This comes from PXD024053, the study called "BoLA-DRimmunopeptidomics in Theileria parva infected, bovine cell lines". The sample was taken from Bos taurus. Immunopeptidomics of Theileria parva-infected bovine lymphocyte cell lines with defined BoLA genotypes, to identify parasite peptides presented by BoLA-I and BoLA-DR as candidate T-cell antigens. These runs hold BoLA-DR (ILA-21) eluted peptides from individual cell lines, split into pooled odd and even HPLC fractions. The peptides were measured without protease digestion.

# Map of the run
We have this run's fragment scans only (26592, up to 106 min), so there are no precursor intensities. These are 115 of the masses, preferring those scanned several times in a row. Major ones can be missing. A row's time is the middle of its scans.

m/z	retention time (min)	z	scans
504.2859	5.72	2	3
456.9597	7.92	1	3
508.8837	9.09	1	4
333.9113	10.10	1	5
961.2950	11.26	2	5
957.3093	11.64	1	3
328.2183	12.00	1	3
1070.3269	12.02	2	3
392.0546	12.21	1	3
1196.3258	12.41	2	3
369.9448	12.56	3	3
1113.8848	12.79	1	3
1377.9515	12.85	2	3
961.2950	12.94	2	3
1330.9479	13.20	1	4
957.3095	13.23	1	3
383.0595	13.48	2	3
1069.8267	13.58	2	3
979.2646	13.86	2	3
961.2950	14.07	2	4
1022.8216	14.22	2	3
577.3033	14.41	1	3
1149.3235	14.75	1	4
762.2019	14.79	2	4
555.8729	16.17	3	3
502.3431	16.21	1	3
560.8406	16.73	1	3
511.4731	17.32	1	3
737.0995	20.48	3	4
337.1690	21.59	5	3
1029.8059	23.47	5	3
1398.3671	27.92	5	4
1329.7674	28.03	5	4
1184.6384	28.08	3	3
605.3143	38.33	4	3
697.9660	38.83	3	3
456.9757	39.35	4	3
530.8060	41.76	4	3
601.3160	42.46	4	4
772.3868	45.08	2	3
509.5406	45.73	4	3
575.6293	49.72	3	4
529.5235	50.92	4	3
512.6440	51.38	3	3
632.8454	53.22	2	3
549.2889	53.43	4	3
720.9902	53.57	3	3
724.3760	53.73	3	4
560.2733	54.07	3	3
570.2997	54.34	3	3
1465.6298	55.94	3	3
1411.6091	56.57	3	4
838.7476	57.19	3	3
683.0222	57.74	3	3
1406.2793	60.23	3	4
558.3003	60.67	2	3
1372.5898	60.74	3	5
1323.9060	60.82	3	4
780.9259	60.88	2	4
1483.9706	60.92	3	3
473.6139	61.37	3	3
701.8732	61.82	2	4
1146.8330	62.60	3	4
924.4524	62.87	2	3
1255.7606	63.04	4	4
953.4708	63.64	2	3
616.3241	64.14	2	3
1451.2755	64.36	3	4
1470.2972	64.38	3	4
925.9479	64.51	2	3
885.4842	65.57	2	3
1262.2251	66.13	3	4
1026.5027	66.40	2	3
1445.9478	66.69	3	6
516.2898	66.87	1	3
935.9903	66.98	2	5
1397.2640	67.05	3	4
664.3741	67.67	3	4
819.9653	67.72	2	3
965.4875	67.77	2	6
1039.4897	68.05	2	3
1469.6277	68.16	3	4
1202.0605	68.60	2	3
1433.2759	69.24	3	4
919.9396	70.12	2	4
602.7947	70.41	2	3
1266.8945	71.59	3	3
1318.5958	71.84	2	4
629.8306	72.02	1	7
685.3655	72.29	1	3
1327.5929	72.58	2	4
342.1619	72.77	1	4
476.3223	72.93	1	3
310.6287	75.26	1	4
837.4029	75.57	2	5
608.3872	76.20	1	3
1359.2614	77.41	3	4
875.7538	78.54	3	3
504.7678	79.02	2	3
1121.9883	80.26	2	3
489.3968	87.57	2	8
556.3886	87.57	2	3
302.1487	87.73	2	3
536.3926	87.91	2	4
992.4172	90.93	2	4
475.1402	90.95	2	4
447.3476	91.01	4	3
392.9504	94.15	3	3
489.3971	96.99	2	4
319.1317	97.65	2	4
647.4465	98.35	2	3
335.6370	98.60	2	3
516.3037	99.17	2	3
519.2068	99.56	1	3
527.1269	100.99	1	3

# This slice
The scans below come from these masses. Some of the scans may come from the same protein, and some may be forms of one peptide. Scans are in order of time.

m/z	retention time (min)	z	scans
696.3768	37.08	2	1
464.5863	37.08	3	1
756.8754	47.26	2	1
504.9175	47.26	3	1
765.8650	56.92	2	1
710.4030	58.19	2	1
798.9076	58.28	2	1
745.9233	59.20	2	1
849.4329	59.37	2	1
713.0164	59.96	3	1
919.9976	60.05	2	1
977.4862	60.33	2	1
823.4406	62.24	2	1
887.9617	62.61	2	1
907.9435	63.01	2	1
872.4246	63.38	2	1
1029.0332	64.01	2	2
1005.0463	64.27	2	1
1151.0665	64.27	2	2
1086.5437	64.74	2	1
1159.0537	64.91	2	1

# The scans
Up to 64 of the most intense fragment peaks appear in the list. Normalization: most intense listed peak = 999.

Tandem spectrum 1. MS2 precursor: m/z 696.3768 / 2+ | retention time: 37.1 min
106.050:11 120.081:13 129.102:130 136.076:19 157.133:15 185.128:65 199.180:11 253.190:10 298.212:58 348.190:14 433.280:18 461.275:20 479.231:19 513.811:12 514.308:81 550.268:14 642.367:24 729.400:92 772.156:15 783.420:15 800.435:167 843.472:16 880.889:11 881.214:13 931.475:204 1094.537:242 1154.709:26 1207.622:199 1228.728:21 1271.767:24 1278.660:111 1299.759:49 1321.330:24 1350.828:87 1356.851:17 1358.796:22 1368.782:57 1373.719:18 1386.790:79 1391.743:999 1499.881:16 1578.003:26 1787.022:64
Annotation:
ion	m/z
y4	514.308
y5	642.367
y6	729.400
y7	800.435
y8	931.475
y9	1094.537
y10	1207.622
y11	1278.660
b2	185.128
b3	298.212
b4	461.275
y1-H2O	129.102
a2	157.133
a4	433.280
prec	1391.743
int(ALY)	348.190
int(ALYM)	479.231
immonium Y	136.076
Candidate: IALYMASQPRNK
Match probability: 99%
Protein: Cytochrome c oxidase subunit 7A2-like, mitochondrial (COX7A2L, Q3T061)

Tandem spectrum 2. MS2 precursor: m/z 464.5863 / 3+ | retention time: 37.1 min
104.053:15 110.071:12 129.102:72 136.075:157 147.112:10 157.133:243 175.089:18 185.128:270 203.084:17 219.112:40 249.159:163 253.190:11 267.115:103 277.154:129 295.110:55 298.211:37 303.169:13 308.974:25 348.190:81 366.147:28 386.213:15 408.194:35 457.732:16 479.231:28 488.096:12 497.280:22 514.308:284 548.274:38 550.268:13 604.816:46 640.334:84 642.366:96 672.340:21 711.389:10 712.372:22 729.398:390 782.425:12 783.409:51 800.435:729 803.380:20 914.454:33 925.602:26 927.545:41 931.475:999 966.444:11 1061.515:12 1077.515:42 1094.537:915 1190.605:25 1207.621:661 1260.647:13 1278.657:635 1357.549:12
The same neutral mass as scan 1, at another charge and at about the same time. Shared peaks include that scan's y4, y5, y6, y7, y8, y9, y10 and y11.
Annotation:
ion	m/z
y1	147.112
y4	514.308
y5	642.366
y6	729.398
y7	800.435
y8	931.475
y9	1094.537
y10	1207.621
y11	1278.657
b2	185.128
b3	298.211
y1-H2O	129.102
y4-NH3	497.280
y6-H2O	711.389
y6-NH3	712.372
y7-H2O	782.425
y7-NH3	783.409
y8-NH3	914.454
y8-NH3²⁺	457.732
y9-NH3	1077.515
y10-NH3	1190.605
y11-H2O	1260.647
a2	157.133
int(MA-CO)	175.089
int(MA)	203.084
int(LY-CO)	249.159
int(YM-CO)	267.115
int(LY)	277.154
int(YM)	295.110
int(ALY)	348.190
int(YMA)	366.147
int(LYM)	408.194
int(ALYM)	479.231
immonium M	104.053
immonium Y	136.075
Candidate: IALYMASQPRNK
Match probability: 99%
Protein: Cytochrome c oxidase subunit 7A2-like, mitochondrial (COX7A2L, Q3T061)

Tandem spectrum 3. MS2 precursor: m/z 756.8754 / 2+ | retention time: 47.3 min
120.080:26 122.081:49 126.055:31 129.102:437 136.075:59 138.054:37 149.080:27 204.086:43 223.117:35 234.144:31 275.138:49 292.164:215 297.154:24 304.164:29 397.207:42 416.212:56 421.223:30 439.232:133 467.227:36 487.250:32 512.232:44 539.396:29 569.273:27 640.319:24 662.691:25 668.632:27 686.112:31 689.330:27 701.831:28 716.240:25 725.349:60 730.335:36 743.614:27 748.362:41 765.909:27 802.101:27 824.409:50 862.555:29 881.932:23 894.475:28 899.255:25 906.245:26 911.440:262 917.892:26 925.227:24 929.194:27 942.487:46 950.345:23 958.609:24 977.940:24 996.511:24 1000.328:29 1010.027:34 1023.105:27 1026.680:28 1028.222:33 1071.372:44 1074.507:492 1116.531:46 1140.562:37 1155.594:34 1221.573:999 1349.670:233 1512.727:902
Annotation:
ion	m/z
y2	234.144
y3	397.207
y4	512.232
y6	725.349
y7	824.409
y8	911.440
y9	1074.507
y10	1221.573
y11	1349.670
b2	292.164
b3	439.232
b5	689.330
b9	1116.531
y1-H2O	129.102
b2-NH3	275.138
b3-H2O	421.223
prec-NH3²⁺	748.362
prec	1512.727
immonium F	120.080
immonium Y	136.075
Candidate: YKFYSVNVDYSK
Match probability: 99%
Protein: Cytochrome c oxidase subunit NDUFA4 (NDUFA4, Q01321)

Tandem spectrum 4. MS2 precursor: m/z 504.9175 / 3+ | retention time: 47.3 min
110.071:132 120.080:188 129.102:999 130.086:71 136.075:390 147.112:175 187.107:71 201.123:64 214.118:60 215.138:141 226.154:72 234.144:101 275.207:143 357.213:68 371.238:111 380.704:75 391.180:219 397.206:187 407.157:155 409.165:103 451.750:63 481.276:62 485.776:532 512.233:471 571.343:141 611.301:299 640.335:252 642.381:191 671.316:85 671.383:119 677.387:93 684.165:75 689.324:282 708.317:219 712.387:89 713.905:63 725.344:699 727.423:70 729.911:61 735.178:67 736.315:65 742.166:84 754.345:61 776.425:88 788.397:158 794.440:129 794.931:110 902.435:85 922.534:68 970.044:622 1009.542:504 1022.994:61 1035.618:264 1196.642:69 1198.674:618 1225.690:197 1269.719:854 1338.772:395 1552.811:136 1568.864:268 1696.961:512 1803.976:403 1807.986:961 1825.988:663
The same neutral mass as scan 3, in a different charge state and at about the same time. The peaks in common include that scan's b5, y2, y3, y4 and y6.
Annotation:
ion	m/z
y1	147.112
y2	234.144
y3	397.206
y4	512.233
y5	611.301
y6	725.344
b5	689.324
b6	788.397
b7	902.435
y1-H2O	129.102
y1-NH3	130.086
y6-NH3	708.317
b5-H2O	671.316
immonium F	120.080
immonium Y	136.075
Candidate: YKFYSVNVDYSK
Match probability: 99%
Protein: Cytochrome c oxidase subunit NDUFA4 (NDUFA4, Q01321)

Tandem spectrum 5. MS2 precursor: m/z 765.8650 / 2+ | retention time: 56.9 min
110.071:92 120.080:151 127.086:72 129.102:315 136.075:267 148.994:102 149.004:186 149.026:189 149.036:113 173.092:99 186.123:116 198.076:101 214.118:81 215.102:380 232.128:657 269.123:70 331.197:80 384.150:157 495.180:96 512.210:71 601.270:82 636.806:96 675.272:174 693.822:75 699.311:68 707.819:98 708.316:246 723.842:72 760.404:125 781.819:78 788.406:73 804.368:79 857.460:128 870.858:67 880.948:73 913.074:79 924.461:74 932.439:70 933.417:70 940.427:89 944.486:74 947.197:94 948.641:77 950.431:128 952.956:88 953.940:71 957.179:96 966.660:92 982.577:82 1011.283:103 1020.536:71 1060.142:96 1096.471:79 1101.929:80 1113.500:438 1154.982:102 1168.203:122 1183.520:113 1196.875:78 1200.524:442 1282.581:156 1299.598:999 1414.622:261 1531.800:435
Annotation:
ion	m/z
y2	232.128
y3	331.197
b3	269.123
b4	384.150
b5	512.210
b6	675.272
b8	950.431
b9	1113.500
b10	1200.524
b11	1299.598
y2-H2O	214.118
y2-NH3	215.102
b5-NH3	495.180
b8-NH3	933.417
b9-NH3	1096.471
b11-NH3	1282.581
a2	127.086
immonium F	120.080
immonium Y	136.075
Candidate: GPNDQYKFYSVNV
Match probability: 99%
Protein: Cytochrome c oxidase subunit NDUFA4 (NDUFA4, Q01321)

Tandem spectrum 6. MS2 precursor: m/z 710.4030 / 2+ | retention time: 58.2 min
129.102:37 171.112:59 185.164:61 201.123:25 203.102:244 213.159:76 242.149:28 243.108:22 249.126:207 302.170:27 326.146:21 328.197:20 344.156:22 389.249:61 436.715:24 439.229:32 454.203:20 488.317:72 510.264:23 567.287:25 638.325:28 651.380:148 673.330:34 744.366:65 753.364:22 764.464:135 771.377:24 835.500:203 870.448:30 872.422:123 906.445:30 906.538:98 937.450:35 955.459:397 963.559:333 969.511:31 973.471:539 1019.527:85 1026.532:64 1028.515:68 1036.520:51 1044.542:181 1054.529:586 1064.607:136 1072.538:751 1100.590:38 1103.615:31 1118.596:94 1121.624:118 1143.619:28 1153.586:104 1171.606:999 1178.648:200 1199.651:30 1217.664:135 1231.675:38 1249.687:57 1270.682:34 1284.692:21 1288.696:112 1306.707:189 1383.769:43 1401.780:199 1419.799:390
Annotation:
ion	m/z
y3	389.249
y4	488.317
y5	651.380
y6	764.464
y7	835.500
y8	906.538
y9	963.559
y10	1064.607
y11	1121.624
y12	1178.648
y13	1249.687
y14	1306.707
b2	171.112
b3	242.149
b14	1288.696
y11-H2O	1103.615
y13-H2O	1231.675
b6-H2O	439.229
b8-H2O	567.287
b9-H2O	638.325
b14-H2O	1270.682
prec	1419.799
int(GAGG)	243.108
Candidate: IGAGGTGAALYVTRL
Match probability: 99%
Protein: Cytochrome c oxidase subunit NDUFA4 (NDUFA4, Q01321)

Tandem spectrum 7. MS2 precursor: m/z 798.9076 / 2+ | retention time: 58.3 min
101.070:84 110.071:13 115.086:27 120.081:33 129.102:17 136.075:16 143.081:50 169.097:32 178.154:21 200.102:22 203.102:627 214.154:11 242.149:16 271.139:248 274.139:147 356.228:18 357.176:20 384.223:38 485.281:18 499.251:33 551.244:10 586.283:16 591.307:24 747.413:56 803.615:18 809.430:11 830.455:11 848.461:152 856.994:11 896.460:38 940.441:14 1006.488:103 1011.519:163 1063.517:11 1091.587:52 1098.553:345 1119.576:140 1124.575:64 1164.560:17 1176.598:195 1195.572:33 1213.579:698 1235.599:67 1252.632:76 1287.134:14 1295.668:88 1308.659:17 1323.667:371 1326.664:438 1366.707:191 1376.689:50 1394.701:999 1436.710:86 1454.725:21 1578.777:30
Annotation:
ion	m/z
y2	203.102
y3	274.139
y6	591.307
y7	747.413
y8	848.461
y9	1011.519
y10	1098.553
y11	1213.579
y12	1326.664
y13	1454.725
b2	143.081
b3	271.139
b4	384.223
b5	499.251
b6	586.283
b9	1006.488
b10	1119.576
b11	1176.598
b12	1323.667
b13	1394.701
y8-H2O	830.455
y11-H2O	1195.572
y12-H2O	1308.659
y13-H2O	1436.710
b13-H2O	1376.689
a2	115.086
a4	356.228
a10	1091.587
a12	1295.668
a13	1366.707
int(AP)	169.097
int(AQ)	200.102
int(QL-CO)	214.154
int(QL)	242.149
int(QLD)	357.176
immonium Q	101.070
immonium F	120.081
immonium Y	136.075
Candidate: AAQLDSYTRIGFAPS
Match probability: 99%
Protein: NPC intracellular cholesterol transporter 1 (NPC1, A0A3Q1NDF8)

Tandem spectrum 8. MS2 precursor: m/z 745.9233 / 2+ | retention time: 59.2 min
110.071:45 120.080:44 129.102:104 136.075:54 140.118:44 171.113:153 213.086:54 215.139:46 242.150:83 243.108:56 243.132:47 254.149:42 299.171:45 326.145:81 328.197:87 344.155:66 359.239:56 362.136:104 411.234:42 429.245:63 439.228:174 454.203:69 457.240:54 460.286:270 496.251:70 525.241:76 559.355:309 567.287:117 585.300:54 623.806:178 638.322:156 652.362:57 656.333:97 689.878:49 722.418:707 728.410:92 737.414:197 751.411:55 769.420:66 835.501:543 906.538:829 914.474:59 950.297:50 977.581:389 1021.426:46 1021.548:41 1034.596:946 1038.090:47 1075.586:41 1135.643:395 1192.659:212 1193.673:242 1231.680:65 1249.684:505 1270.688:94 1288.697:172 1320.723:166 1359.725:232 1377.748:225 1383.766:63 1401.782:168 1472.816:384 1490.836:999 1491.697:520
Relative to scan 6, this peptide measures about 71.04 Da heavier. Recurring here: that scan's b2, b3 and b14. Moved by the same mass: that scan's y3 to 460.286 (y4 here), y4 to 559.355 (y5 here), y5 to 722.418 (y6 here), y6 to 835.501 (y7 here), y7 to 906.538 (y8 here).
Annotation:
ion	m/z
y3	359.239
y4	460.286
y5	559.355
y6	722.418
y7	835.501
y8	906.538
y9	977.581
y10	1034.596
y11	1135.643
y12	1192.659
y13	1249.684
y14	1320.723
y15	1377.748
b2	171.113
b3	242.150
b4	299.171
b6	457.240
b8	585.300
b9	656.333
b10	769.420
b14	1288.697
b15	1401.782
y13-H2O	1231.680
y15-H2O	1359.725
b6-H2O	439.228
b7-H2O	496.251
b8-H2O	567.287
b9-H2O	638.322
b10-H2O	751.411
b11-H2O	914.474
b14-H2O	1270.688
b15-H2O	1383.766
a6	429.245
prec	1490.836
int(GAGG)	243.108
immonium Y	136.075
y12 M+1	1193.673
Candidate: IGAGGTGAALYVTRLA
Match probability: 99%
Protein: Cytochrome c oxidase subunit NDUFA4 (NDUFA4, Q01321)

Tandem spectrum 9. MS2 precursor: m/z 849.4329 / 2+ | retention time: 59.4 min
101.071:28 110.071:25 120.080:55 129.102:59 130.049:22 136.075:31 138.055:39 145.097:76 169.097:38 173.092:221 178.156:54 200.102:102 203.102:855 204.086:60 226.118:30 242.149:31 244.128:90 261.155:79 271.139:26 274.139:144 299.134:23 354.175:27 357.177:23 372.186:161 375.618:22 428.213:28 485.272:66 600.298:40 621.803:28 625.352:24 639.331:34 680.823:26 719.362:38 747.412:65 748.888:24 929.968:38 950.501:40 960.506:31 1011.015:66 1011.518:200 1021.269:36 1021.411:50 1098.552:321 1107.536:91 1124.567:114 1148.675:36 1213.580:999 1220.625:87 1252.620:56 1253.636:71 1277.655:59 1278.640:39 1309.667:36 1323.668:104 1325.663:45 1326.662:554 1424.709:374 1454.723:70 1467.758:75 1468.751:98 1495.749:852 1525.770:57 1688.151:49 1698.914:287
Relative to scan 7, this peptide measures about 101.05 Da heavier. Recurring here: that scan's y2, y3, y7, y9, y10, y11, y12 and y13. Shifted by that mass: that scan's b2 to 244.128 (b3 here), b3 to 372.186 (b4 here), b4 to 485.272 (b5 here), b5 to 600.298 (b6 here), b9 to 1107.536 (b10 here).
Annotation:
ion	m/z
y2	203.102
y3	274.139
y7	747.412
y9	1011.518
y10	1098.552
y11	1213.580
y12	1326.662
y13	1454.723
y14	1525.770
b2	173.092
b3	244.128
b4	372.186
b5	485.272
b6	600.298
b10	1107.536
b11	1220.625
b12	1277.655
b12²⁺	639.331
b13	1424.709
b14	1495.749
b3-H2O	226.118
b4-H2O	354.175
a2	145.097
a14	1467.758
int(AP)	169.097
int(AQ)	200.102
int(QL)	242.149
int(AAQ)	271.139
int(QLD)	357.177
int(AQLD)	428.213
immonium Q	101.071
immonium F	120.080
immonium Y	136.075
a14 M+1	1468.751
Candidate: TAAQLDSYTRIGFAPS
Match probability: 99%
Protein: NPC intracellular cholesterol transporter 1 (NPC1, A0A3Q1NDF8)

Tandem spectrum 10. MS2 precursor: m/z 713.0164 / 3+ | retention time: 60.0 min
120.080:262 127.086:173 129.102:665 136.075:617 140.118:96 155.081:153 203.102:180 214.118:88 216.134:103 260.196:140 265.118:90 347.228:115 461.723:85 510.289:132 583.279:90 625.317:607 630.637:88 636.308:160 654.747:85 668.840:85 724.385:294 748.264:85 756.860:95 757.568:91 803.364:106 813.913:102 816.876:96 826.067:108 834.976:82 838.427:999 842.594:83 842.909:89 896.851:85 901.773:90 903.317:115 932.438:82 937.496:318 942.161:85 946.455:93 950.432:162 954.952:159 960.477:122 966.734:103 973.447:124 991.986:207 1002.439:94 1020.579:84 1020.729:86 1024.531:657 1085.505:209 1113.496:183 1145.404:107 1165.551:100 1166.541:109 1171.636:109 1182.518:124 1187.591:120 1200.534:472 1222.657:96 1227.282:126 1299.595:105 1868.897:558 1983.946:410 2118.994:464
Compared with scan 5, this peptide measures about 606.31 Da heavier. Shared peaks include that scan's b8, b9, b10 and b11. Shifted by that mass: that scan's y2 to 838.427 (y7 here), y3 to 937.496 (y8 here).
Annotation:
ion	m/z
y2	260.196
y3	347.228
y4	510.289
y5	625.317
y6	724.385
y7	838.427
y8	937.496
y9	1024.531
y10	1187.591
y15	1868.897
b2	155.081
b7	803.364
b8	950.432
b9	1113.496
b10	1200.534
b11	1299.595
b13²⁺	756.860
b10-H2O	1182.518
a2	127.086
a9	1085.505
int(VN)	214.118
int(SK)	216.134
immonium F	120.080
immonium Y	136.075
Candidate: GPNDQYKFYSVNVDYSKL
Match probability: 99%
Protein: Cytochrome c oxidase subunit NDUFA4 (NDUFA4, Q01321)

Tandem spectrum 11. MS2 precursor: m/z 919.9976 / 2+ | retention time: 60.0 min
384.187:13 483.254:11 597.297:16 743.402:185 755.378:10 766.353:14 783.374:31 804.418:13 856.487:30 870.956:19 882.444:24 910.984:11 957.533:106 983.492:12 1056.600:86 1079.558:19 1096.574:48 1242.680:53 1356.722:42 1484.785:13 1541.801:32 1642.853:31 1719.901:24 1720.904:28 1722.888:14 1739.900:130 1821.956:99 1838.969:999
Annotation:
ion	m/z
y6	743.402
y7	856.487
y8	957.533
y9	1056.600
y10	1242.680
y11	1356.722
y12	1484.785
y13	1541.801
y14	1642.853
y15	1739.900
b5	483.254
b6	597.297
b7	783.374
b8	882.444
b9	983.492
b10	1096.574
b15	1719.901
y15-NH3	1722.888
b7-NH3	766.353
a7	755.378
prec-H2O²⁺	910.984
prec	1838.969
int(PTGQ)	384.187
b15 M+1	1720.904
Candidate: VPTGQNWVTIPREQLT
Match probability: 99%
Protein: Interleukin-27 receptor subunit alpha (IL27RA, A5D7S4)

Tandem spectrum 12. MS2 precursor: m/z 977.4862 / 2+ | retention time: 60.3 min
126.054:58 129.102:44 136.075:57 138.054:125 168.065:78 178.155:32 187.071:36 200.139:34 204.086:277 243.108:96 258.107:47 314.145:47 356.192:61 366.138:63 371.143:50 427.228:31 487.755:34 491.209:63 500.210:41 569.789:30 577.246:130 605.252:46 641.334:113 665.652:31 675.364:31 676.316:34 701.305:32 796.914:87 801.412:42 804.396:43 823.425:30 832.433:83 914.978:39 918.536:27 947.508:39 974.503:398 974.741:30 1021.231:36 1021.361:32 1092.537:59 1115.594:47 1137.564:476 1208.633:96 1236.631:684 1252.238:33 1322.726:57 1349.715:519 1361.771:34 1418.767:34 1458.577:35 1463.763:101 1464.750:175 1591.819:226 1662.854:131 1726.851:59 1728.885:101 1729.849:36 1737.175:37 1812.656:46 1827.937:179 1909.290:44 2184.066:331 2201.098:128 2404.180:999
Annotation:
ion	m/z
y5	491.209
y6	605.252
b5	641.334
b6	804.396
b8	974.503
b8²⁺	487.755
b9	1137.564
b10	1236.631
b11	1349.715
b11²⁺	675.364
b12	1463.763
b13	1591.819
b14	1662.854
y7-NH3	701.305
b14-NH3²⁺	823.425
a10	1208.633
int(GE)	187.071
int(NQ)	243.108
int(AGE)	258.107
int(NQA)	314.145
int(INQ)	356.192
int(INQA)	427.228
immonium Y	136.075
Candidate: RQQLDYGIYVINQAGES
Match probability: 99%
Protein: Beta-1,4-galactosyltransferase 1 (B4GALT1, P08037)

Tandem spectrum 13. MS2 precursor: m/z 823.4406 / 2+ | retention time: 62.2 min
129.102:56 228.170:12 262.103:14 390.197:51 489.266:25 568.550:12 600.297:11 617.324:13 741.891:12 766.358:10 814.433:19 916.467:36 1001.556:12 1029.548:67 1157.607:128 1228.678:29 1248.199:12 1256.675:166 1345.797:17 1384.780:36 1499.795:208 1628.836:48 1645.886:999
Annotation:
ion	m/z
y2	262.103
y3	390.197
y4	489.266
y5	617.324
b7	916.467
b8	1029.548
b9	1157.607
b10	1256.675
b11	1384.780
b12	1499.795
y5-NH3	600.297
b12-NH3²⁺	741.891
a8	1001.556
a10	1228.678
prec-H2O²⁺	814.433
Candidate: [Gln->pyro-Glu]-QVTYRVWIQVKDQ
Match probability: 99%
Protein: Interleukin-27 receptor subunit alpha (IL27RA, A5D7S4)

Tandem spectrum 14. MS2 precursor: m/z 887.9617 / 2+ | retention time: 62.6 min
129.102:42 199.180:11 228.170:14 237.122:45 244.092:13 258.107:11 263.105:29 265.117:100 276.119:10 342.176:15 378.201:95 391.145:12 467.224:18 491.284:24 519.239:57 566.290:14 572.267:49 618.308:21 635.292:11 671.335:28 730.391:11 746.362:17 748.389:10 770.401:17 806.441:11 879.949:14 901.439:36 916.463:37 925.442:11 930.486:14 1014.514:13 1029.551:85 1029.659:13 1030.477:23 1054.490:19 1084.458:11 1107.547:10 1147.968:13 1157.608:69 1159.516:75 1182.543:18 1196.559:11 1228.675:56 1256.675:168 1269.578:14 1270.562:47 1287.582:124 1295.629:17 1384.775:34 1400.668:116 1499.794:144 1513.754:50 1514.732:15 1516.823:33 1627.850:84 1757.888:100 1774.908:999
Compared with scan 13, the neutral mass is about 129.04 Da heavier. Shared peaks include that scan's b7, b8, b9, b10, b11 and b12. Shifted by that mass: that scan's y2 to 391.145 (y3 here), y3 to 519.239 (y4 here), y4 to 618.308 (y5 here), y5 to 746.362 (y6 here).
Annotation:
ion	m/z
y2	276.119
y3	391.145
y4	519.239
y5	618.308
y6	746.362
b6	730.391
b7	916.463
b8	1029.551
b9	1157.608
b10	1256.675
b11	1384.775
b12	1499.794
b13	1627.850
y2-H2O	258.107
a10	1228.675
prec	1774.908
Candidate: [Gln->pyro-Glu]-QVTYRVWIQVKDQE
Match probability: 99%
Protein: Interleukin-27 receptor subunit alpha (IL27RA, A5D7S4)

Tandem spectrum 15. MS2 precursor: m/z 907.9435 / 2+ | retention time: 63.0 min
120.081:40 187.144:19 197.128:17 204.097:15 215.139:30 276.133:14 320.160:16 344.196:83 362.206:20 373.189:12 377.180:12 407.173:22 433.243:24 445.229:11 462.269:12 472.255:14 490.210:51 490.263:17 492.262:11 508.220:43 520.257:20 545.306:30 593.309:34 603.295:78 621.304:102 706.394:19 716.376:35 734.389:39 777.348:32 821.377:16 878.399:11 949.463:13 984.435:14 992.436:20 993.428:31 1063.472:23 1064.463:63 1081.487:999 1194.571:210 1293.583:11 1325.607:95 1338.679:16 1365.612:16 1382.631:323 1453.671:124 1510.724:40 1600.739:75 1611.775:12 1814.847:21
Annotation:
ion	m/z
y2	204.097
y8	821.377
y9	984.435
y10	1081.487
y11	1194.571
y12	1325.607
y13	1382.631
y14	1453.671
y15	1600.739
b2	215.139
b3	362.206
b4	433.243
b5	490.263
b6	621.304
b7	734.389
b12	1338.679
b14	1510.724
b15	1611.775
y10-H2O	1063.472
y10-NH3	1064.463
y13-NH3	1365.612
b2-H2O	197.128
b3-H2O	344.196
b5-H2O	472.255
b6-H2O	603.295
b7-H2O	716.376
a2	187.144
a5	462.269
a6	593.309
a7	706.394
int(FAG)	276.133
int(TFA)	320.160
int(AGMI)	373.189
int(TFAG)	377.180
int(FAGM)	407.173
immonium F	120.081
Candidate: ITFAGMIPYRTSGDTNA
Match probability: 99%
Protein: Nuclear pore complex protein Nup93 (NUP93, A5PJZ5)

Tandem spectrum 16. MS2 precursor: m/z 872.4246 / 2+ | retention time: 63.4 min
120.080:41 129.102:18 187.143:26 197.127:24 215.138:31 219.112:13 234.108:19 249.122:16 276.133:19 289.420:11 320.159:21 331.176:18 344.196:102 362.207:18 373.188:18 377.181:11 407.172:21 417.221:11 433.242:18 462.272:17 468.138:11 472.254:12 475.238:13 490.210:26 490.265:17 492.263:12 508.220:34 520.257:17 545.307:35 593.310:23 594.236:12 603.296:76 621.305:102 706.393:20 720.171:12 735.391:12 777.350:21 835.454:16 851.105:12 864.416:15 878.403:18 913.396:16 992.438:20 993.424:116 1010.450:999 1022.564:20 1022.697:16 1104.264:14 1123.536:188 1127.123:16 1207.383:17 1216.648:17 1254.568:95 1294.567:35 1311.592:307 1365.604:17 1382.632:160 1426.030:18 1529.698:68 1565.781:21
Relative to scan 15, this peptide measures about 71.04 Da lighter. Shared peaks include that scan's b2, b3, b4, b5 and b6. Shifted by that mass: scan 15's y9 to 913.396 (y8 here), y10 to 1010.450 (y9 here), y11 to 1123.536 (y10 here), y12 to 1254.568 (y11 here), y13 to 1311.592 (y12 here).
Annotation:
ion	m/z
y2	234.108
y6	594.236
y8	913.396
y9	1010.450
y10	1123.536
y11	1254.568
y12	1311.592
y13	1382.632
y14	1529.698
b2	215.138
b3	362.207
b4	433.242
b5	490.265
b6	621.305
y9-H2O	992.438
y9-NH3	993.424
y12-NH3	1294.567
y13-NH3	1365.604
b2-H2O	197.127
b3-H2O	344.196
b5-H2O	472.254
b6-H2O	603.296
a2	187.143
a5	462.272
a6	593.310
int(FA)	219.112
int(TF)	249.122
int(FAG)	276.133
int(TFA)	320.159
int(AGMI)	373.188
int(TFAG)	377.181
int(FAGM)	407.172
int(PYR)	417.221
immonium F	120.080
Candidate: ITFAGMIPYRTSGDTN
Match probability: 99%
Protein: Nuclear pore complex protein Nup93 (NUP93, A5PJZ5)

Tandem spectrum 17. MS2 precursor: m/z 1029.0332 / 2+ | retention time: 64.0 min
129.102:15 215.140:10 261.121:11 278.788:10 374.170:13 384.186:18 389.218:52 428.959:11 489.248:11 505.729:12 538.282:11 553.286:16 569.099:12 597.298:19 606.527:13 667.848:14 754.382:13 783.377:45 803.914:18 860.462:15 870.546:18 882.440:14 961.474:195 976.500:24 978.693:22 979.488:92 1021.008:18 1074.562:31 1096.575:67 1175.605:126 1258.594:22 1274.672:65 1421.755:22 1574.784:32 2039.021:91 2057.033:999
Relative to scan 11, the neutral mass is about 218.07 Da heavier. Recurring here: scan 11's b6, b7, b8 and b10. Shifted by that mass: scan 11's y6 to 961.474 (y8 here), y7 to 1074.562 (y9 here), y8 to 1175.605 (y10 here), y9 to 1274.672 (y11 here), y11 to 1574.784 (y13 here).
Annotation:
ion	m/z
y8	961.474
y9	1074.562
y10	1175.605
y11	1274.672
y13	1574.784
y17²⁺	979.488
b6	597.298
b7	783.377
b8	882.440
b10	1096.575
b14²⁺	803.914
b15²⁺	860.462
b17²⁺	976.500
prec	2057.033
int(PTGQ)	384.186
Candidate: VPTGQNWVTIPREQLTMS
Match probability: 99%
Protein: Interleukin-27 receptor subunit alpha (IL27RA, A5D7S4)

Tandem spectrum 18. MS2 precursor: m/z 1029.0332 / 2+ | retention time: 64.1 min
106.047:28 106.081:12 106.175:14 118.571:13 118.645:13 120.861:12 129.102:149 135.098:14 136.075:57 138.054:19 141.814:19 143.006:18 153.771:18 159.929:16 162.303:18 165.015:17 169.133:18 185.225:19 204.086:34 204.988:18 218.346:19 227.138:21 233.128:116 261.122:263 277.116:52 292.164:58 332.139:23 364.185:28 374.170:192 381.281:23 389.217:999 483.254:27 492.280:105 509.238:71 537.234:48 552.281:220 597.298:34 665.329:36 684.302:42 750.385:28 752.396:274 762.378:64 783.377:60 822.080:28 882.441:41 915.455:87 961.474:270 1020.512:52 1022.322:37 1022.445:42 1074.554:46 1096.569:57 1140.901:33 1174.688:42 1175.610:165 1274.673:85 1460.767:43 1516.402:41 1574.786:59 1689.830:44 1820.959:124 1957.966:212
Same precursor as scan 17 and at about the same time. Recurring here: that scan's b7, b8, b10, y8, y9, y10, y11 and y13.
Annotation:
ion	m/z
y8	961.474
y9	1074.554
y10	1175.610
y11	1274.673
y12	1460.767
y13	1574.786
y17	1957.966
b5	483.254
b6	597.298
b7	783.377
b8	882.441
b10	1096.569
b16	1820.959
a2	169.133
prec-NH3²⁺	1020.512
Candidate: VPTGQNWVTIPREQLTMS
Match probability: 90%
Protein: Interleukin-27 receptor subunit alpha (IL27RA, A5D7S4)

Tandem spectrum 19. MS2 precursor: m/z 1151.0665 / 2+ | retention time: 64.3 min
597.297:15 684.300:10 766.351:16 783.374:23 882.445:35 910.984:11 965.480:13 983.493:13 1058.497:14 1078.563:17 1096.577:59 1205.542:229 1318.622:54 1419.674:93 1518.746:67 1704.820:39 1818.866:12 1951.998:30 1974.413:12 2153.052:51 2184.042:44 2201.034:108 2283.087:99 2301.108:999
Against scan 17, the neutral mass is about 244.07 Da heavier. Shared peaks include scan 17's b6, b7, b8 and b10. Moved by the same mass: scan 17's y8 to 1205.542 (y10 here), y9 to 1318.622 (y11 here), y10 to 1419.674 (y12 here), y11 to 1518.746 (y13 here), y13 to 1818.866 (y15 here).
Annotation:
ion	m/z
y10	1205.542
y11	1318.622
y12	1419.674
y13	1518.746
y14	1704.820
y15	1818.866
b6	597.297
b7	783.374
b8	882.445
b9	983.493
b10	1096.577
b16²⁺	910.984
b17	1951.998
y19-H2O	2184.042
b7-NH3	766.351
b9-H2O	965.480
b10-H2O	1078.563
prec	2301.108
Candidate: VPTGQNWVTIPREQLTMSDE
Match probability: 90%
Protein: Interleukin-27 receptor subunit alpha (IL27RA, A5D7S4)

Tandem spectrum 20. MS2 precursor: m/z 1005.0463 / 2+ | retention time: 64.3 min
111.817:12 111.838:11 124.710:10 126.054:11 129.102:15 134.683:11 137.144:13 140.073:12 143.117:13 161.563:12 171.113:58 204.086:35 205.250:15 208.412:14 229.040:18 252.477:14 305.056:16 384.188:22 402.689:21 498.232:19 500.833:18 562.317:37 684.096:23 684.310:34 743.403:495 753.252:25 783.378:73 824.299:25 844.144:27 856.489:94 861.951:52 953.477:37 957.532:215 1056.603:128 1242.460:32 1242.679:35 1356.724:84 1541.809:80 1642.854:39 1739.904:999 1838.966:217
Against scan 11, the neutral mass is about 170.10 Da heavier. The peaks in common include scan 11's y7, y8, y9, y10, y11, y13, y14 and y15. Shifted by that mass: that scan's b7 to 953.477 (b9 here).
Annotation:
ion	m/z
y6	743.403
y7	856.489
y8	957.532
y9	1056.603
y10	1242.679
y11	1356.724
y13	1541.809
y14	1642.854
y15	1739.904
y16	1838.966
b2	171.113
b9	953.477
y15-NH3²⁺	861.951
a2	143.117
int(PTGQ)	384.188
int(PTGQN)	498.232
int(PTGQNW)	684.310
Candidate: VAVPTGQNWVTIPREQLT
Match probability: 99%
Protein: Interleukin-27 receptor subunit alpha (IL27RA, A5D7S4)

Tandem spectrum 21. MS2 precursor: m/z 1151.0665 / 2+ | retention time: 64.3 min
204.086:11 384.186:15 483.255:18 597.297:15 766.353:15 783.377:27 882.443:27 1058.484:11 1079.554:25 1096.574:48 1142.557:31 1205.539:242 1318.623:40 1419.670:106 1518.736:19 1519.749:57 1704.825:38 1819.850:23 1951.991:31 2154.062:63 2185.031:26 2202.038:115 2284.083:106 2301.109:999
The same precursor as scan 19 and at about the same time. The peaks in common include that scan's b8, b10, b17, y10, y11, y12, y13 and y14.
Annotation:
ion	m/z
y10	1205.539
y11	1318.623
y12	1419.670
y13	1518.736
y14	1704.825
y19	2202.038
b5	483.255
b6	597.297
b7	783.377
b8	882.443
b10	1096.574
b17	1951.991
b19	2154.062
y19-NH3	2185.031
b7-NH3	766.353
b10-NH3	1079.554
prec-NH3²⁺	1142.557
prec	2301.109
int(PTGQ)	384.186
Candidate: VPTGQNWVTIPREQLTMSDE
Match probability: 90%
Protein: Interleukin-27 receptor subunit alpha (IL27RA, A5D7S4)

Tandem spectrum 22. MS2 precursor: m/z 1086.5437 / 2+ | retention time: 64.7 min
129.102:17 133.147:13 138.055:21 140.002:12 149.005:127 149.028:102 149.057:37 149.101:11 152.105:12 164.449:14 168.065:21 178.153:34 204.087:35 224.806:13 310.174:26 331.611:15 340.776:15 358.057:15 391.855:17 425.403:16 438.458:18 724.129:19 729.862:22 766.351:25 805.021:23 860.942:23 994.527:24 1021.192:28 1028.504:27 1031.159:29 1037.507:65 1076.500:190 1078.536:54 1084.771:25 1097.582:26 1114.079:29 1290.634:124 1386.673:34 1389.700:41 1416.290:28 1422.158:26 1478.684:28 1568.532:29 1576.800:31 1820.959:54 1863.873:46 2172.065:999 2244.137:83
Compared with scan 17, this peptide measures about 115.02 Da heavier. Moved by the same mass: scan 17's y8 to 1076.500 (y9 here), y10 to 1290.634 (y11 here), y11 to 1389.700 (y12 here).
Annotation:
ion	m/z
y9	1076.500
y11	1290.634
y12	1389.700
b16	1820.959
y18-NH3²⁺	1028.504
b7-NH3	766.351
prec	2172.065
Candidate: VPTGQNWVTIPREQLTMSD
Match probability: 60%
Protein: Interleukin-27 receptor subunit alpha (IL27RA, A5D7S4), if the peptide is right

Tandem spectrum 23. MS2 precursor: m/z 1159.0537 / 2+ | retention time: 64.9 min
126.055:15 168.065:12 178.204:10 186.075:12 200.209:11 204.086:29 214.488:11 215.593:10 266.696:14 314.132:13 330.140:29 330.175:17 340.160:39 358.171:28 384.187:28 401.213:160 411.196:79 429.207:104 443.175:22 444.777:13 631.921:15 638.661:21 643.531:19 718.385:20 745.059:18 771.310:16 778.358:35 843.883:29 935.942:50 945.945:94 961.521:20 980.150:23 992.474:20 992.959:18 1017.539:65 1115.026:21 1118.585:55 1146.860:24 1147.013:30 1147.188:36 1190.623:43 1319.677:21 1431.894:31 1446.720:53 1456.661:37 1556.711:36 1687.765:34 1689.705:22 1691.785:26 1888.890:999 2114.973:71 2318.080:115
Annotation:
ion	m/z
y6	718.385
y9	1017.539
y10	1118.585
y13	1446.720
y17	1888.890
b5	330.140
b6	429.207
b20²⁺	992.474
b21	2114.973
y17-H2O²⁺	935.942
y22-NH3²⁺	1115.026
b6-H2O	411.196
a6	401.213
int(PTD)	314.132
int(QATG)	358.171
int(PTDE)	443.175
Candidate: ASGGGVPTDEEQATGLEREVMLA
Match probability: 90%
Protein: Cytochrome c oxidase subunit 5B, mitochondrial (COX5B, P00428)

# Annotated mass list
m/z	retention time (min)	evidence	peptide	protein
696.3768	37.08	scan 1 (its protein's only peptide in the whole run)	IALYMASQPRNK	COX7A2L (rests on one peptide)
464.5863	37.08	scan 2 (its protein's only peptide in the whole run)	IALYMASQPRNK	COX7A2L (rests on one peptide)
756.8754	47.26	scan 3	YKFYSVNVDYSK	NDUFA4
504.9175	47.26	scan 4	YKFYSVNVDYSK	NDUFA4
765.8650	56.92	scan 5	GPNDQYKFYSVNV	NDUFA4
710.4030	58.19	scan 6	IGAGGTGAALYVTRL	NDUFA4
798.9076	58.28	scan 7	AAQLDSYTRIGFAPS	NPC1
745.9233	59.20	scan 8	IGAGGTGAALYVTRLA	NDUFA4
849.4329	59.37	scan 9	TAAQLDSYTRIGFAPS	NPC1
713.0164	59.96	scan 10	GPNDQYKFYSVNVDYSKL	NDUFA4
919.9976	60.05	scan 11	VPTGQNWVTIPREQLT	IL27RA
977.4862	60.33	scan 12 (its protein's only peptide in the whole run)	RQQLDYGIYVINQAGES	B4GALT1 (rests on one peptide)
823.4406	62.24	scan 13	[Gln->pyro-Glu]-QVTYRVWIQVKDQ	IL27RA
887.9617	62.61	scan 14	[Gln->pyro-Glu]-QVTYRVWIQVKDQE	IL27RA
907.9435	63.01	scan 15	ITFAGMIPYRTSGDTNA	NUP93
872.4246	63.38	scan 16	ITFAGMIPYRTSGDTN	NUP93
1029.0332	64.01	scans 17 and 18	VPTGQNWVTIPREQLTMS	IL27RA
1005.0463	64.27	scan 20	VAVPTGQNWVTIPREQLT	IL27RA
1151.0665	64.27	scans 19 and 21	VPTGQNWVTIPREQLTMSDE	IL27RA
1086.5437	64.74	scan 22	VPTGQNWVTIPREQLTMSD (uncertain)	IL27RA, if the peptide is right
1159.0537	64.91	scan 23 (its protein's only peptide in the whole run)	ASGGGVPTDEEQATGLEREVMLA	COX5B (rests on one peptide)

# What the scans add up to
- Scans 3, 4, 5, 6, 8 and 10: 5 peptides of Cytochrome c oxidase subunit NDUFA4 (NDUFA4, Q01321). These scans cover residues 22-37 and 58-75 of its 82 residues.
- Scans 7 and 9: 2 peptides of NPC intracellular cholesterol transporter 1 (NPC1, A0A3Q1NDF8). These scans cover residues 925-940 of its 1291 residues.
- Scans 11, 13, 14, 17, 18, 19, 20 and 21: 6 peptides of Interleukin-27 receptor subunit alpha (IL27RA, A5D7S4). These scans cover residues 79-100 and 260-273 of its 652 residues. Scan 22 may belong here too.
- Scans 15 and 16: 2 peptides of Nuclear pore complex protein Nup93 (NUP93, A5PJZ5). These scans cover residues 793-809 of its 819 residues.